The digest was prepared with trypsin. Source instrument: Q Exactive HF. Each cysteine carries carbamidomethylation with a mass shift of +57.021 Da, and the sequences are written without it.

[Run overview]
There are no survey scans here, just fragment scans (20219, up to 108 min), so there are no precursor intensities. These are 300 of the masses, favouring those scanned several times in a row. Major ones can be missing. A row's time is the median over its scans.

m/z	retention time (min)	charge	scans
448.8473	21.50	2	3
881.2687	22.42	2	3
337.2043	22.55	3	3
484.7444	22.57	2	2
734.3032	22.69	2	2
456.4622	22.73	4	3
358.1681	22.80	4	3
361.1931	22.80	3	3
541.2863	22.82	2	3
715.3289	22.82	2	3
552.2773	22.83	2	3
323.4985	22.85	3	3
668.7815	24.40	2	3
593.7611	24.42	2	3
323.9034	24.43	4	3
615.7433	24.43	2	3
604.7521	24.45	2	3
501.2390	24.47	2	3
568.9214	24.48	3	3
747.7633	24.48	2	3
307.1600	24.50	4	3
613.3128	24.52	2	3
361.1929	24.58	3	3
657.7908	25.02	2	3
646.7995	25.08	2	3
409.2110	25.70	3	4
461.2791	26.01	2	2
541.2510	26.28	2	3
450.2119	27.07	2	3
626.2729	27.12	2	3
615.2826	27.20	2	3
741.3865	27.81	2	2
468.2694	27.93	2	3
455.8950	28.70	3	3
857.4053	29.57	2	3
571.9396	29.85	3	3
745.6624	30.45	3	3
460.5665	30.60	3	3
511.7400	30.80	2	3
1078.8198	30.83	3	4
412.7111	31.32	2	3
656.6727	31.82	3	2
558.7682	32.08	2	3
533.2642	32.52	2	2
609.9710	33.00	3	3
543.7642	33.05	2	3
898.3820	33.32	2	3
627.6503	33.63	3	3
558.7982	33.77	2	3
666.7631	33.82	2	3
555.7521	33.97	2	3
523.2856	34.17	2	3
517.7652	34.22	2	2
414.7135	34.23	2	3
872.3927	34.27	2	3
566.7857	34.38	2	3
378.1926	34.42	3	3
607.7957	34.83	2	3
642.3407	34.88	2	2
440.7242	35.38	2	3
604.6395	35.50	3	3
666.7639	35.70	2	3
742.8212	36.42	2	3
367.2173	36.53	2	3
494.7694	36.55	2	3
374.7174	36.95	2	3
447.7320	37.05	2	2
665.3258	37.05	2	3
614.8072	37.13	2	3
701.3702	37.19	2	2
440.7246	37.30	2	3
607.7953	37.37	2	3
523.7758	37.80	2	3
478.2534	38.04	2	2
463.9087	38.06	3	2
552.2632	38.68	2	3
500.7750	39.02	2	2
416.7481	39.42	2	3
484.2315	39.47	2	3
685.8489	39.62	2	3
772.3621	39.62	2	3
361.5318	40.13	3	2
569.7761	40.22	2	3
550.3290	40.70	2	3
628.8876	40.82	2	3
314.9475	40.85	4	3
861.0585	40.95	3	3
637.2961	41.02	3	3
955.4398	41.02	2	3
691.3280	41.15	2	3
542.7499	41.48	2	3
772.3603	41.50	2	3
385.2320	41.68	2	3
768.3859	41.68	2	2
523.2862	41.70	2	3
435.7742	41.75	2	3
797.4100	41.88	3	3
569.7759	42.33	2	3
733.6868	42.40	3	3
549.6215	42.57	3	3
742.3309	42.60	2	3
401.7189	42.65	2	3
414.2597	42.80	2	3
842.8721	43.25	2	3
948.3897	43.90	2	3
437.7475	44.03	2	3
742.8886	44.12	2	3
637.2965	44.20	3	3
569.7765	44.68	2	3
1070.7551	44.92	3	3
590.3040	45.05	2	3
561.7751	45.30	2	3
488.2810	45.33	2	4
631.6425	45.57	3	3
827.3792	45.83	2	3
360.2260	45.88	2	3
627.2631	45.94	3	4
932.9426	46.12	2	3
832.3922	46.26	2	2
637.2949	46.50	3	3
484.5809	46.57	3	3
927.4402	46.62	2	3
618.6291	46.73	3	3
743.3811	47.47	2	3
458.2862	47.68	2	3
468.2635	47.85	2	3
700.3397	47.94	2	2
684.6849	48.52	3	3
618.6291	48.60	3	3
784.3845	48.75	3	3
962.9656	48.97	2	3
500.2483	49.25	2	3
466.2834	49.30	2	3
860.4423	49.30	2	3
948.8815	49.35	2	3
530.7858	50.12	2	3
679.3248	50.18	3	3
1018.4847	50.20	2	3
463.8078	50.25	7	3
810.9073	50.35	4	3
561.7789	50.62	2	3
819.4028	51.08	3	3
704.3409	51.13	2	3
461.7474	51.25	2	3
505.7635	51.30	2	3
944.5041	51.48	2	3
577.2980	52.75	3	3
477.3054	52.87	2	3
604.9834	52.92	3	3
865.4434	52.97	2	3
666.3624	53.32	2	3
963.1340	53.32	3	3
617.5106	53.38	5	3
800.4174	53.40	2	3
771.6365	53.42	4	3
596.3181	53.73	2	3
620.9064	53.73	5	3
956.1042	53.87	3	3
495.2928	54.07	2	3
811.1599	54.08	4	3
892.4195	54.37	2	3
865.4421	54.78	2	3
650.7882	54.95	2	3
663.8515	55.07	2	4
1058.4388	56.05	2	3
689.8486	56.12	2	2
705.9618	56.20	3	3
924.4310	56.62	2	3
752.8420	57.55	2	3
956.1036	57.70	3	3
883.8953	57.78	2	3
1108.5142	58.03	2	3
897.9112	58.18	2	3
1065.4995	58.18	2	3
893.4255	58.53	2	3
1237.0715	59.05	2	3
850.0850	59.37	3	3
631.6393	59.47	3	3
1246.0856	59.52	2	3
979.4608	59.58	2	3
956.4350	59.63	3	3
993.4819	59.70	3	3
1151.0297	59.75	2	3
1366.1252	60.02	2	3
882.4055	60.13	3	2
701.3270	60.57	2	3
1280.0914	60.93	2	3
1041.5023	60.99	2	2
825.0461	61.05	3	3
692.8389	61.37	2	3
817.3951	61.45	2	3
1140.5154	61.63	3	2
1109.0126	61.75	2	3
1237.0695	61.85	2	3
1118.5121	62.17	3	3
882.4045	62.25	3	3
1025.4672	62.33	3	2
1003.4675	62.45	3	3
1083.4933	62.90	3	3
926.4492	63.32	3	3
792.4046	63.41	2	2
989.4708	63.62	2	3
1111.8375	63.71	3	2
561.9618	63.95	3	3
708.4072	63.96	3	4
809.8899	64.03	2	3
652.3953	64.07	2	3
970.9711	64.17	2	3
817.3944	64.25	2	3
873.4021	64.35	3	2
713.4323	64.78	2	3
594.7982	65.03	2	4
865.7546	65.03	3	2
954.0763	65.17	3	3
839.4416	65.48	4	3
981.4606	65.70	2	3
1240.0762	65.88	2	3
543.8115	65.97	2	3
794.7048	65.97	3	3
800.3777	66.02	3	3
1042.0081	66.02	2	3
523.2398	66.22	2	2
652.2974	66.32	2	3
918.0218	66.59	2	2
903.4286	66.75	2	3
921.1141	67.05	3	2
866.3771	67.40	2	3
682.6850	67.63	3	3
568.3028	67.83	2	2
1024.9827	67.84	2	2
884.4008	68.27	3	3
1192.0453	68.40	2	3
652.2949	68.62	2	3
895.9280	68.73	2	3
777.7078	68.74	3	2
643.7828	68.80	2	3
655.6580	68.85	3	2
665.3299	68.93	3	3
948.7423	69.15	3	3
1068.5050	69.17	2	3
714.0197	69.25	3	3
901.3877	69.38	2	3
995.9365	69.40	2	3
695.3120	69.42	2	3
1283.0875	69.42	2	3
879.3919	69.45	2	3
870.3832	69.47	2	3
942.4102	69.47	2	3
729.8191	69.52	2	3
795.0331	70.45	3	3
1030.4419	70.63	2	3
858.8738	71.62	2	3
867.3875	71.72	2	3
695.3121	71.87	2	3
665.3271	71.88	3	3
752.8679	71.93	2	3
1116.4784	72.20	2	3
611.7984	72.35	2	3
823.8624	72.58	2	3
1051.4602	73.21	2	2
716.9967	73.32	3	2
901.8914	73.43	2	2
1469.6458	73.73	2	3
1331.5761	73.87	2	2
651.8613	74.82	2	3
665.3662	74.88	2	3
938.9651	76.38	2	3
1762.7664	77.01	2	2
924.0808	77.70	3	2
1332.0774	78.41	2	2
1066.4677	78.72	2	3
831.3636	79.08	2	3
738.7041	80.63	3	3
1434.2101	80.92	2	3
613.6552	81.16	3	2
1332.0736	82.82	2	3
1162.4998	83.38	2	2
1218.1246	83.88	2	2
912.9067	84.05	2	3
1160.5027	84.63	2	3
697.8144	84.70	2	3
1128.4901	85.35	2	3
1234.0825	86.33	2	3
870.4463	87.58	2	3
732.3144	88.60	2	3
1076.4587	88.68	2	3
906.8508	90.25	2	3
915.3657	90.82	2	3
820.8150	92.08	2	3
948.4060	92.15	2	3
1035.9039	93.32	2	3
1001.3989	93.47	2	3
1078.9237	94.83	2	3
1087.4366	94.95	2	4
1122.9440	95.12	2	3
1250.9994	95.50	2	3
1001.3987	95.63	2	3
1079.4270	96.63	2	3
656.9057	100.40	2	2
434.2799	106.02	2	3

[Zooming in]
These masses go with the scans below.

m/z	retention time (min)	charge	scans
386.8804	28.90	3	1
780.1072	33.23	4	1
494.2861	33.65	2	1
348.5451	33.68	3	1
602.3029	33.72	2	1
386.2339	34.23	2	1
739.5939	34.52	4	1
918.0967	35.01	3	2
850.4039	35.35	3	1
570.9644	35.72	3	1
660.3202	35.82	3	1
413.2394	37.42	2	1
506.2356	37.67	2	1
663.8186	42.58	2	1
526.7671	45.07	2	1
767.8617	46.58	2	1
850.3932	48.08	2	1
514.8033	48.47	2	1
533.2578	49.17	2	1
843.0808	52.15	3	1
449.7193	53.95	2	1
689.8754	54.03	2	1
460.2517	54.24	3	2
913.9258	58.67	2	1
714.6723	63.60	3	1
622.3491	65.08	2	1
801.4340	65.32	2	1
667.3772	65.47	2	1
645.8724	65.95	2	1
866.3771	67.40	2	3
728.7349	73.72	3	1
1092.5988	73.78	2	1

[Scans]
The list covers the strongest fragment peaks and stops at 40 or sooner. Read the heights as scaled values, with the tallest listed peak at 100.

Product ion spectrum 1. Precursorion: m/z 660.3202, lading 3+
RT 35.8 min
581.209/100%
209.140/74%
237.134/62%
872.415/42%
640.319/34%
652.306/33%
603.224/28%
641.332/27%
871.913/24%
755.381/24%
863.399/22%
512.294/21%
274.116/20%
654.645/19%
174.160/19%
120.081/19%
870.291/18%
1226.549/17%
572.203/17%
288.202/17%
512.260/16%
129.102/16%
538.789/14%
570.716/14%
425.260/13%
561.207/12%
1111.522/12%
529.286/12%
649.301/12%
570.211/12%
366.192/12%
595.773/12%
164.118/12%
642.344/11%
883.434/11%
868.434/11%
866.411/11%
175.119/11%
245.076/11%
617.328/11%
Ions assigned:
120.081	imm F
209.140	a2
237.134	b2
288.202	y2
366.192	b3-H2O
425.260	y3
512.260	b5
512.294	y4
640.319	b6
641.332	y5
654.645	prec-NH3^3
755.381	y6
863.399	y15-NH3^2
866.411	y7-NH3
868.434	b8
871.913	y15^2
872.415	y15^2 13C
883.434	y7
1111.522	y9
1226.549	y10
Assignment: HVFGAQLDNNQNESHRL (very strong)

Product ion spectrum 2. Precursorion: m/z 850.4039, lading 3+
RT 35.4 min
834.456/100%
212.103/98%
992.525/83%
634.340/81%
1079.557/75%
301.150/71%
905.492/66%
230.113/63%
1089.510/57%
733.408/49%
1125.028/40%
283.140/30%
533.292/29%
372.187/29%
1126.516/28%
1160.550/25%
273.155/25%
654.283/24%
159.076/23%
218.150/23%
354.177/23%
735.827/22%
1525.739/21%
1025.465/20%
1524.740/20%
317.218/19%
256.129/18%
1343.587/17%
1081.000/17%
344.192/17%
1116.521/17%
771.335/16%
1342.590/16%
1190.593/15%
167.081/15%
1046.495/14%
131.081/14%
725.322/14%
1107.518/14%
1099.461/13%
Ions assigned:
131.081	a2
159.076	b2
212.103	b3-H2O
218.150	y2
230.113	b3
273.155	a4
283.140	b4-H2O
301.150	b4
317.218	y3
344.192	a5
354.177	b5-H2O
372.187	b5
533.292	y5
634.340	y6
733.408	y7
735.827	b15^2
834.456	y8
905.492	y9
992.525	y10
1025.465	b11
1079.557	y11
1081.000	y21-NH3^2
1089.510	y21^2
1116.521	y22-NH3^2
1125.028	y22^2
1126.516	b12
1160.550	y23^2
1190.593	y12-NH3
1342.590	b14
1343.587	b14 13C
1524.740	y15
1525.739	y15 13C
Assignment: ASAAASQDSHVTTDQSSATVTSEVAK (very strong)

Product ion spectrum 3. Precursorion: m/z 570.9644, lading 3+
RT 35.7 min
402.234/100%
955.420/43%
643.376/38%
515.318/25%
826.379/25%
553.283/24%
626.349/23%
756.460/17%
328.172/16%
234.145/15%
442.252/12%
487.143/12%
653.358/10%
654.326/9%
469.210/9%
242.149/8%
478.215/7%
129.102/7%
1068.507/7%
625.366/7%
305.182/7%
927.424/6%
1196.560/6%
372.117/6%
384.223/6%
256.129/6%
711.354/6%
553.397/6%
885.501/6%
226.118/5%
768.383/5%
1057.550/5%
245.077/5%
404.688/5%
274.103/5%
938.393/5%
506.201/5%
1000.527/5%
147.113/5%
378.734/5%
Ions assigned:
129.102	y1-H2O
147.113	y1
226.118	internal PQ
234.145	y2
242.149	internal IQ
245.077	internal DE
256.129	internal PAS
274.103	internal TGD
305.182	y3
328.172	b3
378.734	y7^2
384.223	y4-H2O
402.234	y4
404.688	b8-H2O^2
469.210	b9-H2O^2
478.215	b9^2
515.318	y5
553.283	b5
625.366	y6-H2O
626.349	y6-NH3
643.376	y6
654.326	b6
711.354	b7
756.460	y7
826.379	b8
885.501	y8
927.424	a9
938.393	b9-NH3
955.420	b9
1000.527	y9
1057.550	y10
1068.507	b10
1196.560	b11
Assignment: GRNPQTGDEIQIPASK (very strong)

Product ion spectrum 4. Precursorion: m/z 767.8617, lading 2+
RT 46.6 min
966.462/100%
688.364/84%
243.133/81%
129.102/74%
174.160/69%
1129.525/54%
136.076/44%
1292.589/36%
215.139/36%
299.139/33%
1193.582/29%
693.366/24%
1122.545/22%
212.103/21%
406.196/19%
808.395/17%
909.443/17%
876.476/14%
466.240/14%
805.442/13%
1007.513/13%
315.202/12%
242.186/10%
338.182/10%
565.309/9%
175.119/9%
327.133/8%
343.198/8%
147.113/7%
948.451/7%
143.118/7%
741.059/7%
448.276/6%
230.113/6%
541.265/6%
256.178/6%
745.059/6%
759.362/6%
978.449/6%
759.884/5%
Ions assigned:
136.076	imm Y
175.119	y1
215.139	a2
243.133	b2
299.139	internal YY-CO
327.133	internal YY
338.182	y2
406.196	b3
466.240	y3
565.309	y4
693.366	y5
808.395	y6
909.443	y7
948.451	y8-H2O
966.462	y8
1129.525	y9
1292.589	y10
Assignment: LEYYGTDQVQYR (moderate)

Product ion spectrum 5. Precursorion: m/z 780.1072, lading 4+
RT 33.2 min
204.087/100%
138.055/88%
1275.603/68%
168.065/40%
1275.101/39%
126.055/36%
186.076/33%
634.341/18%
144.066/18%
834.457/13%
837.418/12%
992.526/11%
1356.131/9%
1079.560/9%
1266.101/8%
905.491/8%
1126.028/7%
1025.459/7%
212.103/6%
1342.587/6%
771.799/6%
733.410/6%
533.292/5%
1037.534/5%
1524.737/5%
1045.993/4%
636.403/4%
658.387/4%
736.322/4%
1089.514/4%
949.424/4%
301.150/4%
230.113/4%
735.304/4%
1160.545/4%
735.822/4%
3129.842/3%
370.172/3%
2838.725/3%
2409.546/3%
Ions assigned:
138.055	ox HexNAc fragment
144.066	ox HexNAc fragment
168.065	ox HexNAc-2H2O
186.076	ox HexNAc-H2O
204.087	ox HexNAc
212.103	b3-H2O
230.113	b3
301.150	b4
533.292	y5
634.341	y6
733.410	y7
735.822	b15^2
736.322	b15^2 13C
834.457	y8
905.491	y9
949.424	b20-H2O^2
992.526	y10
1025.459	b11
1045.993	y20^2
1079.560	y11
1089.514	y21^2
1160.545	y23^2
1275.101	Y0^2
1275.603	Y0^2 13C
1342.587	b14
1524.737	y15
Assignment: ASAAASQDSHVTTDQSSATVTSEVAK + O-linked sugar of composition HexNAc2Hex1 (+568.212 Da) (site open) (strong)

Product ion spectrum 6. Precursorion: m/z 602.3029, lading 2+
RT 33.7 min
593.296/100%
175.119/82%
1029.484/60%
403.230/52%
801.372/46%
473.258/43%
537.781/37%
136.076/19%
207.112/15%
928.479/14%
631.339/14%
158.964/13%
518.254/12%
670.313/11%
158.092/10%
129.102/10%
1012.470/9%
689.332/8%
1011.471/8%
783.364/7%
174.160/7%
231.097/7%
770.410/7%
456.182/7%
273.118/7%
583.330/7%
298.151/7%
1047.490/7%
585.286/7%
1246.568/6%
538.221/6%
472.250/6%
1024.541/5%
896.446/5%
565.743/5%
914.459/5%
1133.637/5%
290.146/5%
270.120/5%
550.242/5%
Ions assigned:
158.092	y1-NH3
175.119	y1
231.097	a2
273.118	y2-NH3
290.146	y2
403.230	y3
473.258	y8^2
518.254	y4
537.781	y9^2
593.296	prec-H2O^2
631.339	y5
770.410	y6-NH3
783.364	b7-H2O
801.372	b7
896.446	b8-H2O
914.459	b8
928.479	y8-NH3
1011.471	b9-H2O
1012.470	b9-H2O 13C
1029.484	b9
Assignment: EEGTRLDLDR (very strong)

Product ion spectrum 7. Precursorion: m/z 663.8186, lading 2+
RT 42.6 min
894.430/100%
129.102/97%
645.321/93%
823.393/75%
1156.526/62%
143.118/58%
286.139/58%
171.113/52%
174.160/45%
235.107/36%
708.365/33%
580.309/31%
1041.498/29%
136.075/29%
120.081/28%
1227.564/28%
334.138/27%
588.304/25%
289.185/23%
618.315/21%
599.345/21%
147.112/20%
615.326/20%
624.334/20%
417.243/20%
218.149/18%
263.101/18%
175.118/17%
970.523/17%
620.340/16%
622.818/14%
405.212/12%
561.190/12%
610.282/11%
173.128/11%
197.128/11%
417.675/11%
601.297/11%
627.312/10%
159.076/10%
Ions assigned:
120.081	imm F
129.102	y1-H2O
136.075	imm Y
143.118	a2
147.112	y1
171.113	b2
218.149	y2
235.107	internal DF-CO
263.101	internal DF
286.139	b3
289.185	y3
334.138	internal ADF
417.243	y4
580.309	y5
708.365	y6
823.393	y7
894.430	y8
1041.498	y9
1156.526	y10
1227.564	y11
Assignment: VADFADQYQAAK (very strong)

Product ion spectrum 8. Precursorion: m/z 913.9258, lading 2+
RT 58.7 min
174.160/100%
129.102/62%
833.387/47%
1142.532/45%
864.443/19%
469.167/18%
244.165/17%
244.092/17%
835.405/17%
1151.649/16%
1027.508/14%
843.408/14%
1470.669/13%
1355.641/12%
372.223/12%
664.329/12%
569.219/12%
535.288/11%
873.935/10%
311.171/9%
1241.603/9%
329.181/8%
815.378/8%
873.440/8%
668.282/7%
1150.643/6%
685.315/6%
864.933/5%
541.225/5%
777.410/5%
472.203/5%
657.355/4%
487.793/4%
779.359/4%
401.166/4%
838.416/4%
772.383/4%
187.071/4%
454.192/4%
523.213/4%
Ions assigned:
129.102	y1-H2O
187.071	b2
244.092	b3
244.165	y2
372.223	y4
401.166	internal DGLD
454.192	b5-H2O
472.203	b5
535.288	y5
569.219	b6-NH3
664.329	y6
668.282	b7-NH3
685.315	b7
777.410	y7
864.443	y8
1027.508	y9
1142.532	y10
1241.603	y11
1355.641	y12
1470.669	y13
Assignment: ADGLDNVDYSIEYGAPK (very strong)

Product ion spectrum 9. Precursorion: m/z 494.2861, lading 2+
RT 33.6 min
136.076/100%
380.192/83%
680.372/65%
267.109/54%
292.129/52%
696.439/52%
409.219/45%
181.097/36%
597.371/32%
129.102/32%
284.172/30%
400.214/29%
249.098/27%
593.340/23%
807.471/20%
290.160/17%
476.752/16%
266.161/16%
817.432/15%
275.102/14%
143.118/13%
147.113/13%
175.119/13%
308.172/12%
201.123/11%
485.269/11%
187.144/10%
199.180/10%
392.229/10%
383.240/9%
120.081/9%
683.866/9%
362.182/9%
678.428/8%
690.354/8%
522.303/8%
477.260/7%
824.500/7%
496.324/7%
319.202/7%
Ions assigned:
129.102	y1-H2O
136.076	imm Y
147.113	y1
266.161	y2-H2O
275.102	b2-NH3
284.172	y2
292.129	b2
383.240	y3
496.324	y4
597.371	y5
678.428	y6-H2O
696.439	y6
807.471	y7-NH3
824.500	y7
Assignment: YQVTLVHK (very strong)
Likely also present: GLHSAFTVR, charge 2, m/z 494.27; its peaks: y1 175.119, b3 308.172, y4 522.303, y5 593.340, y6 680.372, y7 817.432

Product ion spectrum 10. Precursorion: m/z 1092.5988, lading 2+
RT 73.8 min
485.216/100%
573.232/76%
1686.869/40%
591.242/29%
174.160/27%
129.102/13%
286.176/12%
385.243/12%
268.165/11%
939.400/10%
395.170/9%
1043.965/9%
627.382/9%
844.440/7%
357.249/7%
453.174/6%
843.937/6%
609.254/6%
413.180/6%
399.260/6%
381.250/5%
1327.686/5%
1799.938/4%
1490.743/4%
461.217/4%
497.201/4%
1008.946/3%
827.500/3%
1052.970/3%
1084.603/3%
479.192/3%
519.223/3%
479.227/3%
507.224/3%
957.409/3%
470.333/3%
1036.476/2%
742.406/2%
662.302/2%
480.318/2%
Ions assigned:
268.165	b3-H2O
286.176	b3
357.249	a4
385.243	b4
399.260	internal SVVI
480.318	b5-H2O
627.382	y5
827.500	y7
843.937	y14^2
844.440	y14^2 13C
1084.603	y9
1327.686	y11
1490.743	y12
1686.869	y14
1799.938	y15
Assignment: VSVVIPVYNEQESLPELIR (strong)

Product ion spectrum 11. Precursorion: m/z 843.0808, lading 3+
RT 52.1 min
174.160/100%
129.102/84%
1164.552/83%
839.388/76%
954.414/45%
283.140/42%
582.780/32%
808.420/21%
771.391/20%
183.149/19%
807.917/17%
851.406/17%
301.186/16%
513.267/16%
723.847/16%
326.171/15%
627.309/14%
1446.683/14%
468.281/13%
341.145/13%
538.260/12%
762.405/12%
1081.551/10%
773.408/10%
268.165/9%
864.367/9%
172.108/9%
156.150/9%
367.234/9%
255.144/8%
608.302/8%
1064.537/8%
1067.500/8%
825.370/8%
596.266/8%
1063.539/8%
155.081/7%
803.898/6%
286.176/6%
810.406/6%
Ions assigned:
129.102	y1-H2O
155.081	internal PG
268.165	b3-H2O
283.140	internal PGQ
286.176	b3
301.186	y3
326.171	internal PID
341.145	internal PEN
367.234	b4-H2O
468.281	b5-H2O
513.267	y5
538.260	internal PGTPGQ
582.780	y11^2
596.266	internal PENPGT
608.302	internal PGQPID
627.309	y6
723.847	y14^2
808.420	b8-H2O
839.388	y8
851.406	y17^2
954.414	y9
1063.539	b11-H2O
1064.537	b11-H2O 13C
1067.500	y10
1081.551	b11
1164.552	y11
1446.683	y14
Assignment: LATVTPENPGTPGQPIDPDNPDGPK (strong)

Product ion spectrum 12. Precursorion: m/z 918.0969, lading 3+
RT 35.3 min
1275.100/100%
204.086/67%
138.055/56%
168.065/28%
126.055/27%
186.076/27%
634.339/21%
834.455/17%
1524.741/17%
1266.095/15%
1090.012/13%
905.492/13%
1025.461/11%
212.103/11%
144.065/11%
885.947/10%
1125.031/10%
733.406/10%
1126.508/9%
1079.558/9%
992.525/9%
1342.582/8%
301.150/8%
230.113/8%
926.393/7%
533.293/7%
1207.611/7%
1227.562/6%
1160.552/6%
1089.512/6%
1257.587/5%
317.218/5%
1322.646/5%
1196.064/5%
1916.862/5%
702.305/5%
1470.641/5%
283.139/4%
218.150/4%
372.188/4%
Ions assigned:
138.055	ox HexNAc fragment
144.065	ox HexNAc fragment
168.065	ox HexNAc-2H2O
186.076	ox HexNAc-H2O
204.086	ox HexNAc
212.103	b3-H2O
218.150	y2
230.113	b3
283.139	b4-H2O
301.150	b4
317.218	y3
372.188	b5
533.293	y5
634.339	y6
702.305	b8
733.406	y7
834.455	y8
905.492	y9
926.393	b10
992.525	y10
1025.461	b11
1079.558	y11
1089.512	y21^2
1090.012	y21^2 13C
1125.031	y22^2
1126.508	b12
1160.552	y23^2
1196.064	y24^2
1207.611	y12
1227.562	b13
1275.100	Y0^2
1322.646	y13
1342.582	b14
1470.641	b15
1524.741	y15
Assignment: ASAAASQDSHVTTDQSSATVTSEVAK + O-linked sugar of composition HexNAc1 (+203.079 Da) (site open) (strong)

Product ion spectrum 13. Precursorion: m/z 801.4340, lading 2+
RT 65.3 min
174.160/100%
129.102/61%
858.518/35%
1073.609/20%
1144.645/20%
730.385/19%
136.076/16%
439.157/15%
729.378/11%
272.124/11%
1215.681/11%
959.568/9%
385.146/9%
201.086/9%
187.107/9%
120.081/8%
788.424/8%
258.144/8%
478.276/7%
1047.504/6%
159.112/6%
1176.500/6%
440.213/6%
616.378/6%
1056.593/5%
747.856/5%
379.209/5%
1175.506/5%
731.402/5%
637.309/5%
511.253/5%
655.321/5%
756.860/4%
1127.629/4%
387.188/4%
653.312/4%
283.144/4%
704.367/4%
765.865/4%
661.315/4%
Ions assigned:
120.081	imm F
159.112	a2
187.107	b2
258.144	b3
272.124	internal AEA
379.209	y3
387.188	b4
440.213	b5-H2O
478.276	y4
511.253	b6-H2O
858.518	y8
959.568	y9
1073.609	y10
1144.645	y11
1215.681	y12
Assignment: SVAEAANTPVALVFGR (very strong)

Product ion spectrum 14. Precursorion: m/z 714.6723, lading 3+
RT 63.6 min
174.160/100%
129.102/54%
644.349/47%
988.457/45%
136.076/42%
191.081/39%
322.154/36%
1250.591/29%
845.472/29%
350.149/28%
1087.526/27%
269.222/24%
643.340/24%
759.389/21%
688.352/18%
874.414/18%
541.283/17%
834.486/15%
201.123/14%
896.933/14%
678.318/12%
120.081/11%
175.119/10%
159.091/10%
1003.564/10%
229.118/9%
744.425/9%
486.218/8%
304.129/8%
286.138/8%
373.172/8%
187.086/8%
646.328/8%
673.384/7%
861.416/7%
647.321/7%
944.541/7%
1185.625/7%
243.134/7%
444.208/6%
Ions assigned:
120.081	imm F
136.076	imm Y
159.091	imm W
175.119	y1
201.123	internal SL
286.138	internal LGD
322.154	a2
350.149	b2
373.172	internal SLGD
486.218	y9-NH3^2
541.283	y5
678.318	b6
688.352	y6
759.389	y7
861.416	y16^2
874.414	y8
896.933	y17^2
988.457	y9
1087.526	y10
1250.591	y11
Assignment: YWASLGDVYVNDAFGTAHR (very strong)
Likely also present: DIADAVTAAGVEVAK, charge 2, m/z 715.38; its peaks: b2 229.118, y7 673.384, y8 744.425, y9 845.472, y10 944.541

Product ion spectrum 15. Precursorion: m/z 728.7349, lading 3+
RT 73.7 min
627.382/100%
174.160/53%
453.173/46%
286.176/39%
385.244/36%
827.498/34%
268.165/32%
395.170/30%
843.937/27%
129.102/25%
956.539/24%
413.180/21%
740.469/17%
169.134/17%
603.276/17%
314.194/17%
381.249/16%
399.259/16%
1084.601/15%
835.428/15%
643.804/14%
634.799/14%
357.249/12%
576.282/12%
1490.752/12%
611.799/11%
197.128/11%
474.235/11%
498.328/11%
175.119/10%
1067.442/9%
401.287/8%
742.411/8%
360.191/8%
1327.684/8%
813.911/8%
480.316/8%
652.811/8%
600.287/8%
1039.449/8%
The same neutral mass as scan 10, at another charge and at about the same time. Recurring here: that scan's b3, b4, y5, y7, y9, y11, y12 and y14^2.
Ions assigned:
169.134	internal PV-CO
175.119	y1
197.128	internal PV
268.165	b3-H2O
286.176	b3
314.194	y5^2
357.249	a4
360.191	internal PVY
385.244	b4
399.259	internal SVVI
401.287	y3
474.235	internal PVYN
480.316	b5-H2O
498.328	b5
603.276	internal PVYNE
627.382	y5
740.469	y6
827.498	y7
835.428	y14-NH3^2
843.937	y14^2
956.539	y8
1084.601	y9
1327.684	y11
1490.752	y12
Assignment: VSVVIPVYNEQESLPELIR (very strong)

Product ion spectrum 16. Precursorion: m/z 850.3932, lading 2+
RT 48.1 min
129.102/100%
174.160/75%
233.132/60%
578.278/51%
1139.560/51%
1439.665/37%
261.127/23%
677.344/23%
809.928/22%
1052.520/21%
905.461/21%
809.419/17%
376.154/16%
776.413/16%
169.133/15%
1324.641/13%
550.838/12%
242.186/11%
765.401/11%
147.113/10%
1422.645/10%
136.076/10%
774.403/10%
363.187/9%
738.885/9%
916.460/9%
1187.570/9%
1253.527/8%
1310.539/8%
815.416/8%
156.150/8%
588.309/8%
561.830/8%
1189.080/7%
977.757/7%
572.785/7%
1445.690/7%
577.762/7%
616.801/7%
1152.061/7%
Ions assigned:
129.102	y1-H2O
147.113	y1
233.132	a2
261.127	b2
363.187	y3
376.154	b3
578.278	y5
677.344	y6
776.413	y7
905.461	y8
1052.520	y9
1139.560	y10
1324.641	y12
1422.645	y13-NH3
1439.665	y13
Assignment: M(ox)IDGQSFEVVSQSEK (very strong)

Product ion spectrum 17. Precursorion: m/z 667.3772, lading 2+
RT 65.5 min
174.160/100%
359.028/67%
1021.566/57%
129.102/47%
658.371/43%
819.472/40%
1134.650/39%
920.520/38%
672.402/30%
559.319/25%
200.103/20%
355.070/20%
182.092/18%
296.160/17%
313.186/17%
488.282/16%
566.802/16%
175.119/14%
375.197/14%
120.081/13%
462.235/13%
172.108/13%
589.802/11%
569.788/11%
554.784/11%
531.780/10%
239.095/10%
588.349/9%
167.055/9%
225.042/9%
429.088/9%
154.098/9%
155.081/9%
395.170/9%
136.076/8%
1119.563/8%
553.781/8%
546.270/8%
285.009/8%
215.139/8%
Ions assigned:
120.081	imm F
172.108	a2
175.119	y1
182.092	b2-H2O
200.103	b2
215.139	internal LT
296.160	b3-NH3
313.186	b3
375.197	y3
488.282	y4
559.319	y5
658.371	prec-H2O^2
672.402	y6
819.472	y7
920.520	y8
1021.566	y9
1134.650	y10
Assignment: QALTTFLAIAER (very strong)

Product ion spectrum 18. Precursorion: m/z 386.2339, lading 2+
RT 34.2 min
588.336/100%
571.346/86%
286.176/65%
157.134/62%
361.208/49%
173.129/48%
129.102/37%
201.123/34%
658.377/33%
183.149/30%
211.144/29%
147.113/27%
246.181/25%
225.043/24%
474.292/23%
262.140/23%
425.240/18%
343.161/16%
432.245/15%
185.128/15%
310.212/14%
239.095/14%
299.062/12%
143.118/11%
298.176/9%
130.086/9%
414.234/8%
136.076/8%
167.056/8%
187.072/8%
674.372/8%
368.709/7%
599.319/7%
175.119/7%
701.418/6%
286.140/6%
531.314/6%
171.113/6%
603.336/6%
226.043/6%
Ions assigned:
129.102	y1-H2O
130.086	y1-NH3
147.113	y1
173.129	a2
183.149	internal PI-CO
201.123	b2
211.144	internal PI
262.140	y2
286.176	y5^2
298.176	b3
310.212	internal PIV
361.208	y3
425.240	internal PIVD
474.292	y4
571.346	y5
658.377	y6
Assignment: ISPIVDK (very strong)

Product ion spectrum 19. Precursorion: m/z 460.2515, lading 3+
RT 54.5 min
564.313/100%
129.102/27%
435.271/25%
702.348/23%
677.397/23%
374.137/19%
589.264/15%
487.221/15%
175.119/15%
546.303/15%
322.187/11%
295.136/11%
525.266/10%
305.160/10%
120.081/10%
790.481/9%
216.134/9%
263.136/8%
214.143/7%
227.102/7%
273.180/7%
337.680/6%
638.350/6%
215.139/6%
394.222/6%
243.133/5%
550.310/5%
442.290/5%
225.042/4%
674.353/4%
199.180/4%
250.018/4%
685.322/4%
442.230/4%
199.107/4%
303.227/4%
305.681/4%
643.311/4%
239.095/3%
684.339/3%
Ions assigned:
120.081	imm F
175.119	y1
199.107	b2-NH3
215.139	internal IE-CO
216.134	b2
227.102	internal PE
243.133	internal IE
295.136	b5^2
305.160	y2-NH3
322.187	y2
374.137	internal PEM(ox)
435.271	y3
442.230	b4
487.221	internal PEM(ox)L
525.266	y8-NH3^2
546.303	y4-H2O
564.313	y4
589.264	b5
638.350	b6-CH4SO
674.353	a6
677.397	y5
684.339	b6-H2O
685.322	b6-NH3
702.348	b6
790.481	y6
Assignment: SKPEM(ox)LIELFR (very strong)

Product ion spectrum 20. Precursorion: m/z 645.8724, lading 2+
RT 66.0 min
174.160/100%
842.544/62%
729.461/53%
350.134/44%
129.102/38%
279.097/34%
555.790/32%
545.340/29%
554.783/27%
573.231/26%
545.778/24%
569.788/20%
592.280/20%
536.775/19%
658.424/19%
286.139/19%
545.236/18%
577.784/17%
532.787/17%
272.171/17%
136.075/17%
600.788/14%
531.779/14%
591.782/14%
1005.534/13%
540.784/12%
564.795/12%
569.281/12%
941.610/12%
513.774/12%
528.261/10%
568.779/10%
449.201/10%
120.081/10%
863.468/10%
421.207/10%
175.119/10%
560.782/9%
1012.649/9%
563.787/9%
Ions assigned:
136.075	imm Y
175.119	y1
279.097	b2
286.139	internal DAV
350.134	b3
421.207	a4
449.201	b4
545.340	y5
658.424	y6
729.461	y7
842.544	y8
941.610	y9
1012.649	y10
Assignment: YDAVIALGTVIR (very strong)

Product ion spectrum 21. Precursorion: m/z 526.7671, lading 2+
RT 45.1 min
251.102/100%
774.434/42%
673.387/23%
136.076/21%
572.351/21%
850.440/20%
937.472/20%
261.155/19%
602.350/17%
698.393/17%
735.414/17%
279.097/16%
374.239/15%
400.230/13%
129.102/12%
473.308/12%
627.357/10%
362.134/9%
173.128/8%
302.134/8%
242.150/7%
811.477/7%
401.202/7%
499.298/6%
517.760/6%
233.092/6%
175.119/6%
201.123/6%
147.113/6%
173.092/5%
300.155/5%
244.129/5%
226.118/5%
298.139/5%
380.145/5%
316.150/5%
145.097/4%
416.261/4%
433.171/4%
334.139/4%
Ions assigned:
129.102	y1-H2O
136.076	imm Y
145.097	internal TA-CO
147.113	y1
173.092	internal TA
244.129	y2-NH3
251.102	a2
261.155	y2
279.097	b2
300.155	internal AEV
302.134	internal TAE
362.134	b3-H2O
374.239	y3
380.145	b3
401.202	internal TAEV
433.171	b4-H2O
473.308	y4
517.760	prec-H2O^2
602.350	y5
673.387	y6
774.434	y7
Assignment: DYTAEVLNK (very strong)
Likely also present: LSDYGVQLR, charge 2, m/z 525.78; its peaks: y1 175.119, b2 201.123, b3 316.150, y3 416.261, y5 572.351, y6 735.414, y7 850.440, y8 937.472

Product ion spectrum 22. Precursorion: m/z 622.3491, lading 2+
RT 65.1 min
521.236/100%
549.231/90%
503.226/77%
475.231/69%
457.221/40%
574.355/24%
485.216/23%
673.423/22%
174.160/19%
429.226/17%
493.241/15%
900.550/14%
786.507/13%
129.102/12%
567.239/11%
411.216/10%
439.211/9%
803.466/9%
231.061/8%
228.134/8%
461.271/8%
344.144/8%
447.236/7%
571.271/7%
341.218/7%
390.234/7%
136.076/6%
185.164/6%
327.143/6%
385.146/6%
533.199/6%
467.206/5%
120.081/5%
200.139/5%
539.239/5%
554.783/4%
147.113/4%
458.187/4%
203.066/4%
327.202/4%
Ions assigned:
129.102	y1-H2O
147.113	y1
200.139	y2-H2O
203.066	a2
231.061	b2
344.144	b3
390.234	y4
458.187	b4
461.271	y5
571.271	b5
574.355	y6
673.423	y7
786.507	y8
900.550	y9
Assignment: DDLNLVLATAAK (very strong)

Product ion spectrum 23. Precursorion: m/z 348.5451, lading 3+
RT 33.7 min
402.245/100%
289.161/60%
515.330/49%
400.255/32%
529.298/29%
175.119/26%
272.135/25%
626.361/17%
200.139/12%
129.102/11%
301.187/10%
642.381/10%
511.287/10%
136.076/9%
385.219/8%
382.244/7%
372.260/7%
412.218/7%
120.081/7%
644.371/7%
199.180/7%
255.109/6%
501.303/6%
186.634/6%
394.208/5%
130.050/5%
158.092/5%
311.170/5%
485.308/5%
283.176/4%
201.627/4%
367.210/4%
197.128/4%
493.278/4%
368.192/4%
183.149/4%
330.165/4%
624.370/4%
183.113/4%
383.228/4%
Ions assigned:
158.092	y1-NH3
175.119	y1
183.113	b2-NH3
200.139	b2
201.627	y3^2
272.135	y2-NH3
283.176	b3-H2O
289.161	y2
301.187	b3
330.165	internal TVE
372.260	a4
382.244	b4-H2O
383.228	b4-NH3
385.219	y3-NH3
400.255	b4
402.245	y3
501.303	a5
511.287	b5-H2O
515.330	y4
529.298	b5
624.370	b6-H2O
626.361	y5-H2O
642.381	b6
644.371	y5
Assignment: KATVELLNR (very strong)

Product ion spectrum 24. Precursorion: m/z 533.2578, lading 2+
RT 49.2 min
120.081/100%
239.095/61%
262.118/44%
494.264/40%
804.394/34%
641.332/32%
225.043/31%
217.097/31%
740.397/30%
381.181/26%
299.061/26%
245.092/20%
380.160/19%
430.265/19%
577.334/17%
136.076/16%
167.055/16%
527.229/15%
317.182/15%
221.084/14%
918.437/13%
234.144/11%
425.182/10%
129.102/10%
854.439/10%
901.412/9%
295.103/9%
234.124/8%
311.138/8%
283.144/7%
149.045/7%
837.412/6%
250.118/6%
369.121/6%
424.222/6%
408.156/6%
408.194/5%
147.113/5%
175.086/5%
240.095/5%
Ions assigned:
120.081	imm F
129.102	y1-H2O
136.076	imm Y
147.113	y1
234.124	a2
234.144	y2
245.092	b2-NH3
262.118	b2
283.144	internal YF-CO
311.138	internal YF
317.182	y3-CH4SO
381.181	y3
408.156	b3-NH3
408.194	internal FIM(ox)
424.222	internal YFI
425.182	b3
430.265	y4-CH4SO
494.264	y4
577.334	y5-CH4SO
641.332	y5
740.397	y6-CH4SO
804.394	y6
854.439	y7-CH4SO
901.412	y7-NH3
918.437	y7
Assignment: FNYFIM(ox)SK (very strong)

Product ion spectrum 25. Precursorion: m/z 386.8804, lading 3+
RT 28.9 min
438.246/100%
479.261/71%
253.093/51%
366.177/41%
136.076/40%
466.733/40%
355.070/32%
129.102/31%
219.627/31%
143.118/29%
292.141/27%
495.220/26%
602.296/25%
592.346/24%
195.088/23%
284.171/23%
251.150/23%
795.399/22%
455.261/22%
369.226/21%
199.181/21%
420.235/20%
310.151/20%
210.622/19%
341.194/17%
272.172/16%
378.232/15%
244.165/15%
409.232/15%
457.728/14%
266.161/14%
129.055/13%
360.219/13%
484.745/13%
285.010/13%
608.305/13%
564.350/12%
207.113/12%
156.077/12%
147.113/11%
Ions assigned:
129.102	y1-H2O
147.113	y1
199.181	a2
219.627	y4^2
266.161	y2-H2O
284.171	y2
292.141	internal PGH
341.194	y3
366.177	internal IHD
420.235	y4-H2O
438.246	y4
457.728	y8-H2O^2
466.733	y8^2
479.261	b4
495.220	internal HDLE
564.350	a5
592.346	b5
795.399	y7
Assignment: IIHDLEPGHK (very strong)

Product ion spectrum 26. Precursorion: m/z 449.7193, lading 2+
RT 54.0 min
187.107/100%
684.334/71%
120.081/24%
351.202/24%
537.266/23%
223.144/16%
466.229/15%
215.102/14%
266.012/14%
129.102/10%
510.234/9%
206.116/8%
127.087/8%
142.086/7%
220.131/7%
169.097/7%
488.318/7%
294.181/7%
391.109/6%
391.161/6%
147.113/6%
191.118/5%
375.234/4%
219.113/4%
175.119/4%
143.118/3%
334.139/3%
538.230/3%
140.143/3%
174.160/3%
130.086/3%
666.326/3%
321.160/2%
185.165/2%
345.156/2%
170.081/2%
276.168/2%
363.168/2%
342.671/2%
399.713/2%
Ions assigned:
120.081	imm F
129.102	y1-H2O
130.086	y1-NH3
147.113	y1
187.107	a2
191.118	internal FA-CO
215.102	b2
219.113	internal FA
276.168	y2-H2O
294.181	y2
334.139	internal FAD
342.671	y6^2
351.202	y3
391.161	internal FADG
466.229	y4
537.266	y5
666.326	y6-H2O
684.334	y6
Assignment: DVFADGFK (very strong)

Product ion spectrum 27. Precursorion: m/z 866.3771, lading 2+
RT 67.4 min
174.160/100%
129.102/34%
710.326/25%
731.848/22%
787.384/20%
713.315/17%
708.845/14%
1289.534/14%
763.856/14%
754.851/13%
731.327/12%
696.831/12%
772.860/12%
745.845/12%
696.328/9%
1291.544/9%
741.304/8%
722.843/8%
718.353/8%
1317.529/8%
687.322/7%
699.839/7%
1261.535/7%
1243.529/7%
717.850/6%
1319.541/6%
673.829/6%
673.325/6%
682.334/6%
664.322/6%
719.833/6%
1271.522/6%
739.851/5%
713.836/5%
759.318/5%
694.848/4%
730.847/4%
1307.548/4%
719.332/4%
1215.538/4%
Ions assigned: no ion series assigned
Assignment: none found

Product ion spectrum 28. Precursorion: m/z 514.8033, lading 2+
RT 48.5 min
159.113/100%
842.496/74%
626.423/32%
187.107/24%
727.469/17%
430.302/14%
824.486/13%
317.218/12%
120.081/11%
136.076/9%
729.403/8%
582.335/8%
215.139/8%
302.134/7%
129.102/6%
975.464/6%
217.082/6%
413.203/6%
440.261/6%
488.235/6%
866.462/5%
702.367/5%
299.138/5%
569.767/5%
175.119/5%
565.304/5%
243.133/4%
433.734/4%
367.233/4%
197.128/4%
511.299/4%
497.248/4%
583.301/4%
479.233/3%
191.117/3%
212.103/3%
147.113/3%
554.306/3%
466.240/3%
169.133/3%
Ions assigned:
129.102	y1-H2O
147.113	y1
159.113	a2
169.133	internal PV-CO
187.107	b2
197.128	internal PV
217.082	internal DT
302.134	b3
317.218	y3
367.233	internal PVIG
413.203	internal VDTP
430.302	y4
626.423	y6
727.469	y7
824.486	y8-H2O
842.496	y8
Assignment: SVDTPVIGLK (very strong)
Likely also present: LEYYGTDHVQYR, charge 3, m/z 515.24; its peaks: y1 175.119, b2 243.133, y3 466.240, y4 565.304, y5 702.367, y8 975.464

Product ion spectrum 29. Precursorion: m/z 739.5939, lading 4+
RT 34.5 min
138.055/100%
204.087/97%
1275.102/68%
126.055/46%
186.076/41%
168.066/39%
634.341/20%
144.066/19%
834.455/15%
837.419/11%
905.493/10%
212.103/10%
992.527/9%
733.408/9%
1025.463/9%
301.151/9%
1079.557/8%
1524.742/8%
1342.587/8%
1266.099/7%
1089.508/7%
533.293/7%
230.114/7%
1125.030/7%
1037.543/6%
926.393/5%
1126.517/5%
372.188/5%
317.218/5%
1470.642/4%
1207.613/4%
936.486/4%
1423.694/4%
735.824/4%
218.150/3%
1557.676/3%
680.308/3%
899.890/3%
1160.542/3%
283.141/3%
Ions assigned:
138.055	ox HexNAc fragment
144.066	ox HexNAc fragment
168.066	ox HexNAc-2H2O
186.076	ox HexNAc-H2O
204.087	ox HexNAc
212.103	b3-H2O
218.150	y2
230.114	b3
283.141	b4-H2O
301.151	b4
317.218	y3
372.188	b5
533.293	y5
634.341	y6
733.408	y7
735.824	b15^2
834.455	y8
899.890	b19-H2O^2
905.493	y9
926.393	b10
992.527	y10
1025.463	b11
1079.557	y11
1089.508	y21^2
1125.030	y22^2
1126.517	b12
1160.542	y23^2
1207.613	y12
1275.102	Y0^2
1342.587	b14
1423.694	y14
1470.642	b15
1524.742	y15
1557.676	b16
Assignment: ASAAASQDSHVTTDQSSATVTSEVAK plus O-linked sugar of composition HexNAc2 (+406.159 Da), site not determined (strong)

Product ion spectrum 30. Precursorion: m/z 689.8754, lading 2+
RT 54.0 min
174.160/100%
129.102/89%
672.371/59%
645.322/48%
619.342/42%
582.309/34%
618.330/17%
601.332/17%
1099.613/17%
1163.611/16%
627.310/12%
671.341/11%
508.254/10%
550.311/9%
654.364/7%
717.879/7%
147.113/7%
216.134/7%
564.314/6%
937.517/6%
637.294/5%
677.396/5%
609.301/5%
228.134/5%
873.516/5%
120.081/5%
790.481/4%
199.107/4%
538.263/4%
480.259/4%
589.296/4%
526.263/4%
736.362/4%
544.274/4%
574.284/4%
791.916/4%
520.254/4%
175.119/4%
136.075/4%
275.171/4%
The same neutral mass as scan 19, at another charge. Recurring here: scan 19's b2, y1, y4, y5 and y6.
Ions assigned:
120.081	imm F
175.119	y1
199.107	b2-NH3
216.134	b2
550.311	y9-CH4SO^2
564.314	y4
582.309	y9^2
677.396	y5
790.481	y6
873.516	y7-CH4SO
937.517	y7
1099.613	y9-CH4SO
1163.611	y9
Assignment: SKPEM(ox)LIELFR (very strong)

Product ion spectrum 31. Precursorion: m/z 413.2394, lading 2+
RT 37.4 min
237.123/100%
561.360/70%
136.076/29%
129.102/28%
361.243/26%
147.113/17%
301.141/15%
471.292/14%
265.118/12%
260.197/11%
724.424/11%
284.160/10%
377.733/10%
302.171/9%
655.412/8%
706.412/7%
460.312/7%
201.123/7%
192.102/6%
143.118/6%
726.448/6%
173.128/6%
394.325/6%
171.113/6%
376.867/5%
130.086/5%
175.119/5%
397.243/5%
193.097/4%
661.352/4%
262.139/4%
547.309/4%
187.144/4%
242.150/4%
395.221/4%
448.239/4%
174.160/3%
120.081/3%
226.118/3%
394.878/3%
Ions assigned:
129.102	y1-H2O
130.086	y1-NH3
136.076	imm Y
147.113	y1
173.128	internal TV-CO
201.123	internal TV
237.123	a2
260.197	y2
265.118	b2
284.160	internal TVT-H2O
302.171	internal TVT
361.243	y3
460.312	y4
561.360	y5
661.352	b6-H2O
706.412	y6-H2O
724.424	y6
Assignment: TYTVTLK (very strong)

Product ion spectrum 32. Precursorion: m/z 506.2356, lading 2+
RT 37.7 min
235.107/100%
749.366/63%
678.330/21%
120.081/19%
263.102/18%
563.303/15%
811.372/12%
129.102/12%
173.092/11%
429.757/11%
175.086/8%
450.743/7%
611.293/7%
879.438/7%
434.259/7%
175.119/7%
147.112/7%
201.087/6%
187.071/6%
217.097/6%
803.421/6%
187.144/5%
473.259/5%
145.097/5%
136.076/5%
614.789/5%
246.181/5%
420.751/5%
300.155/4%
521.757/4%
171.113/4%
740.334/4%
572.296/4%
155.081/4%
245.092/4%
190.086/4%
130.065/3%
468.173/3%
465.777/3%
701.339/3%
Ions assigned:
120.081	imm F
129.102	y1-H2O
147.112	y1
187.071	internal AD
235.107	a2
245.092	b2-H2O
246.181	y2
263.102	b2
434.259	y4
563.303	y5
678.330	y6
749.366	y7
Assignment: DFADESTVK (very strong)

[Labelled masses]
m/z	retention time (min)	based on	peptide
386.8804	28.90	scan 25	IIHDLEPGHK
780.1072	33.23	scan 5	ASAAASQDSHVTTDQSSATVTSEVAK with O-linked sugar of composition HexNAc2Hex1 (+568.212 Da) (unlocalised)
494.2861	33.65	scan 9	YQVTLVHK
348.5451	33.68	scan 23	KATVELLNR
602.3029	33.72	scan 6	EEGTRLDLDR
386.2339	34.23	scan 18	ISPIVDK
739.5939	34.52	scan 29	ASAAASQDSHVTTDQSSATVTSEVAK plus O-linked sugar of composition HexNAc2 (+406.159 Da), site not determined
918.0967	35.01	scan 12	ASAAASQDSHVTTDQSSATVTSEVAK plus O-linked sugar of composition HexNAc1 (+203.079 Da), site not determined
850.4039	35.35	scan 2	ASAAASQDSHVTTDQSSATVTSEVAK
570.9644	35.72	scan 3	GRNPQTGDEIQIPASK
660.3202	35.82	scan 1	HVFGAQLDNNQNESHRL
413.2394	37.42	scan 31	TYTVTLK
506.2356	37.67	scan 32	DFADESTVK
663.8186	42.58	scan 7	VADFADQYQAAK
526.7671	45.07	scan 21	DYTAEVLNK
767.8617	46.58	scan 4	LEYYGTDQVQYR (uncertain)
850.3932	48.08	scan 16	M(ox)IDGQSFEVVSQSEK
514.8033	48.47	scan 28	SVDTPVIGLK
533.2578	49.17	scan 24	FNYFIM(ox)SK
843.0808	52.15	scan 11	LATVTPENPGTPGQPIDPDNPDGPK
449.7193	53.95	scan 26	DVFADGFK
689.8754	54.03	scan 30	SKPEM(ox)LIELFR
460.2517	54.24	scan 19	SKPEM(ox)LIELFR
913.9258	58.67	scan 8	ADGLDNVDYSIEYGAPK
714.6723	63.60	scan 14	YWASLGDVYVNDAFGTAHR
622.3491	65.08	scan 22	DDLNLVLATAAK
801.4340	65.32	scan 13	SVAEAANTPVALVFGR
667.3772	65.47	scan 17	QALTTFLAIAER
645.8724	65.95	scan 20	YDAVIALGTVIR
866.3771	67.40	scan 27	unknown
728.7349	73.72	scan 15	VSVVIPVYNEQESLPELIR
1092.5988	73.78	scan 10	VSVVIPVYNEQESLPELIR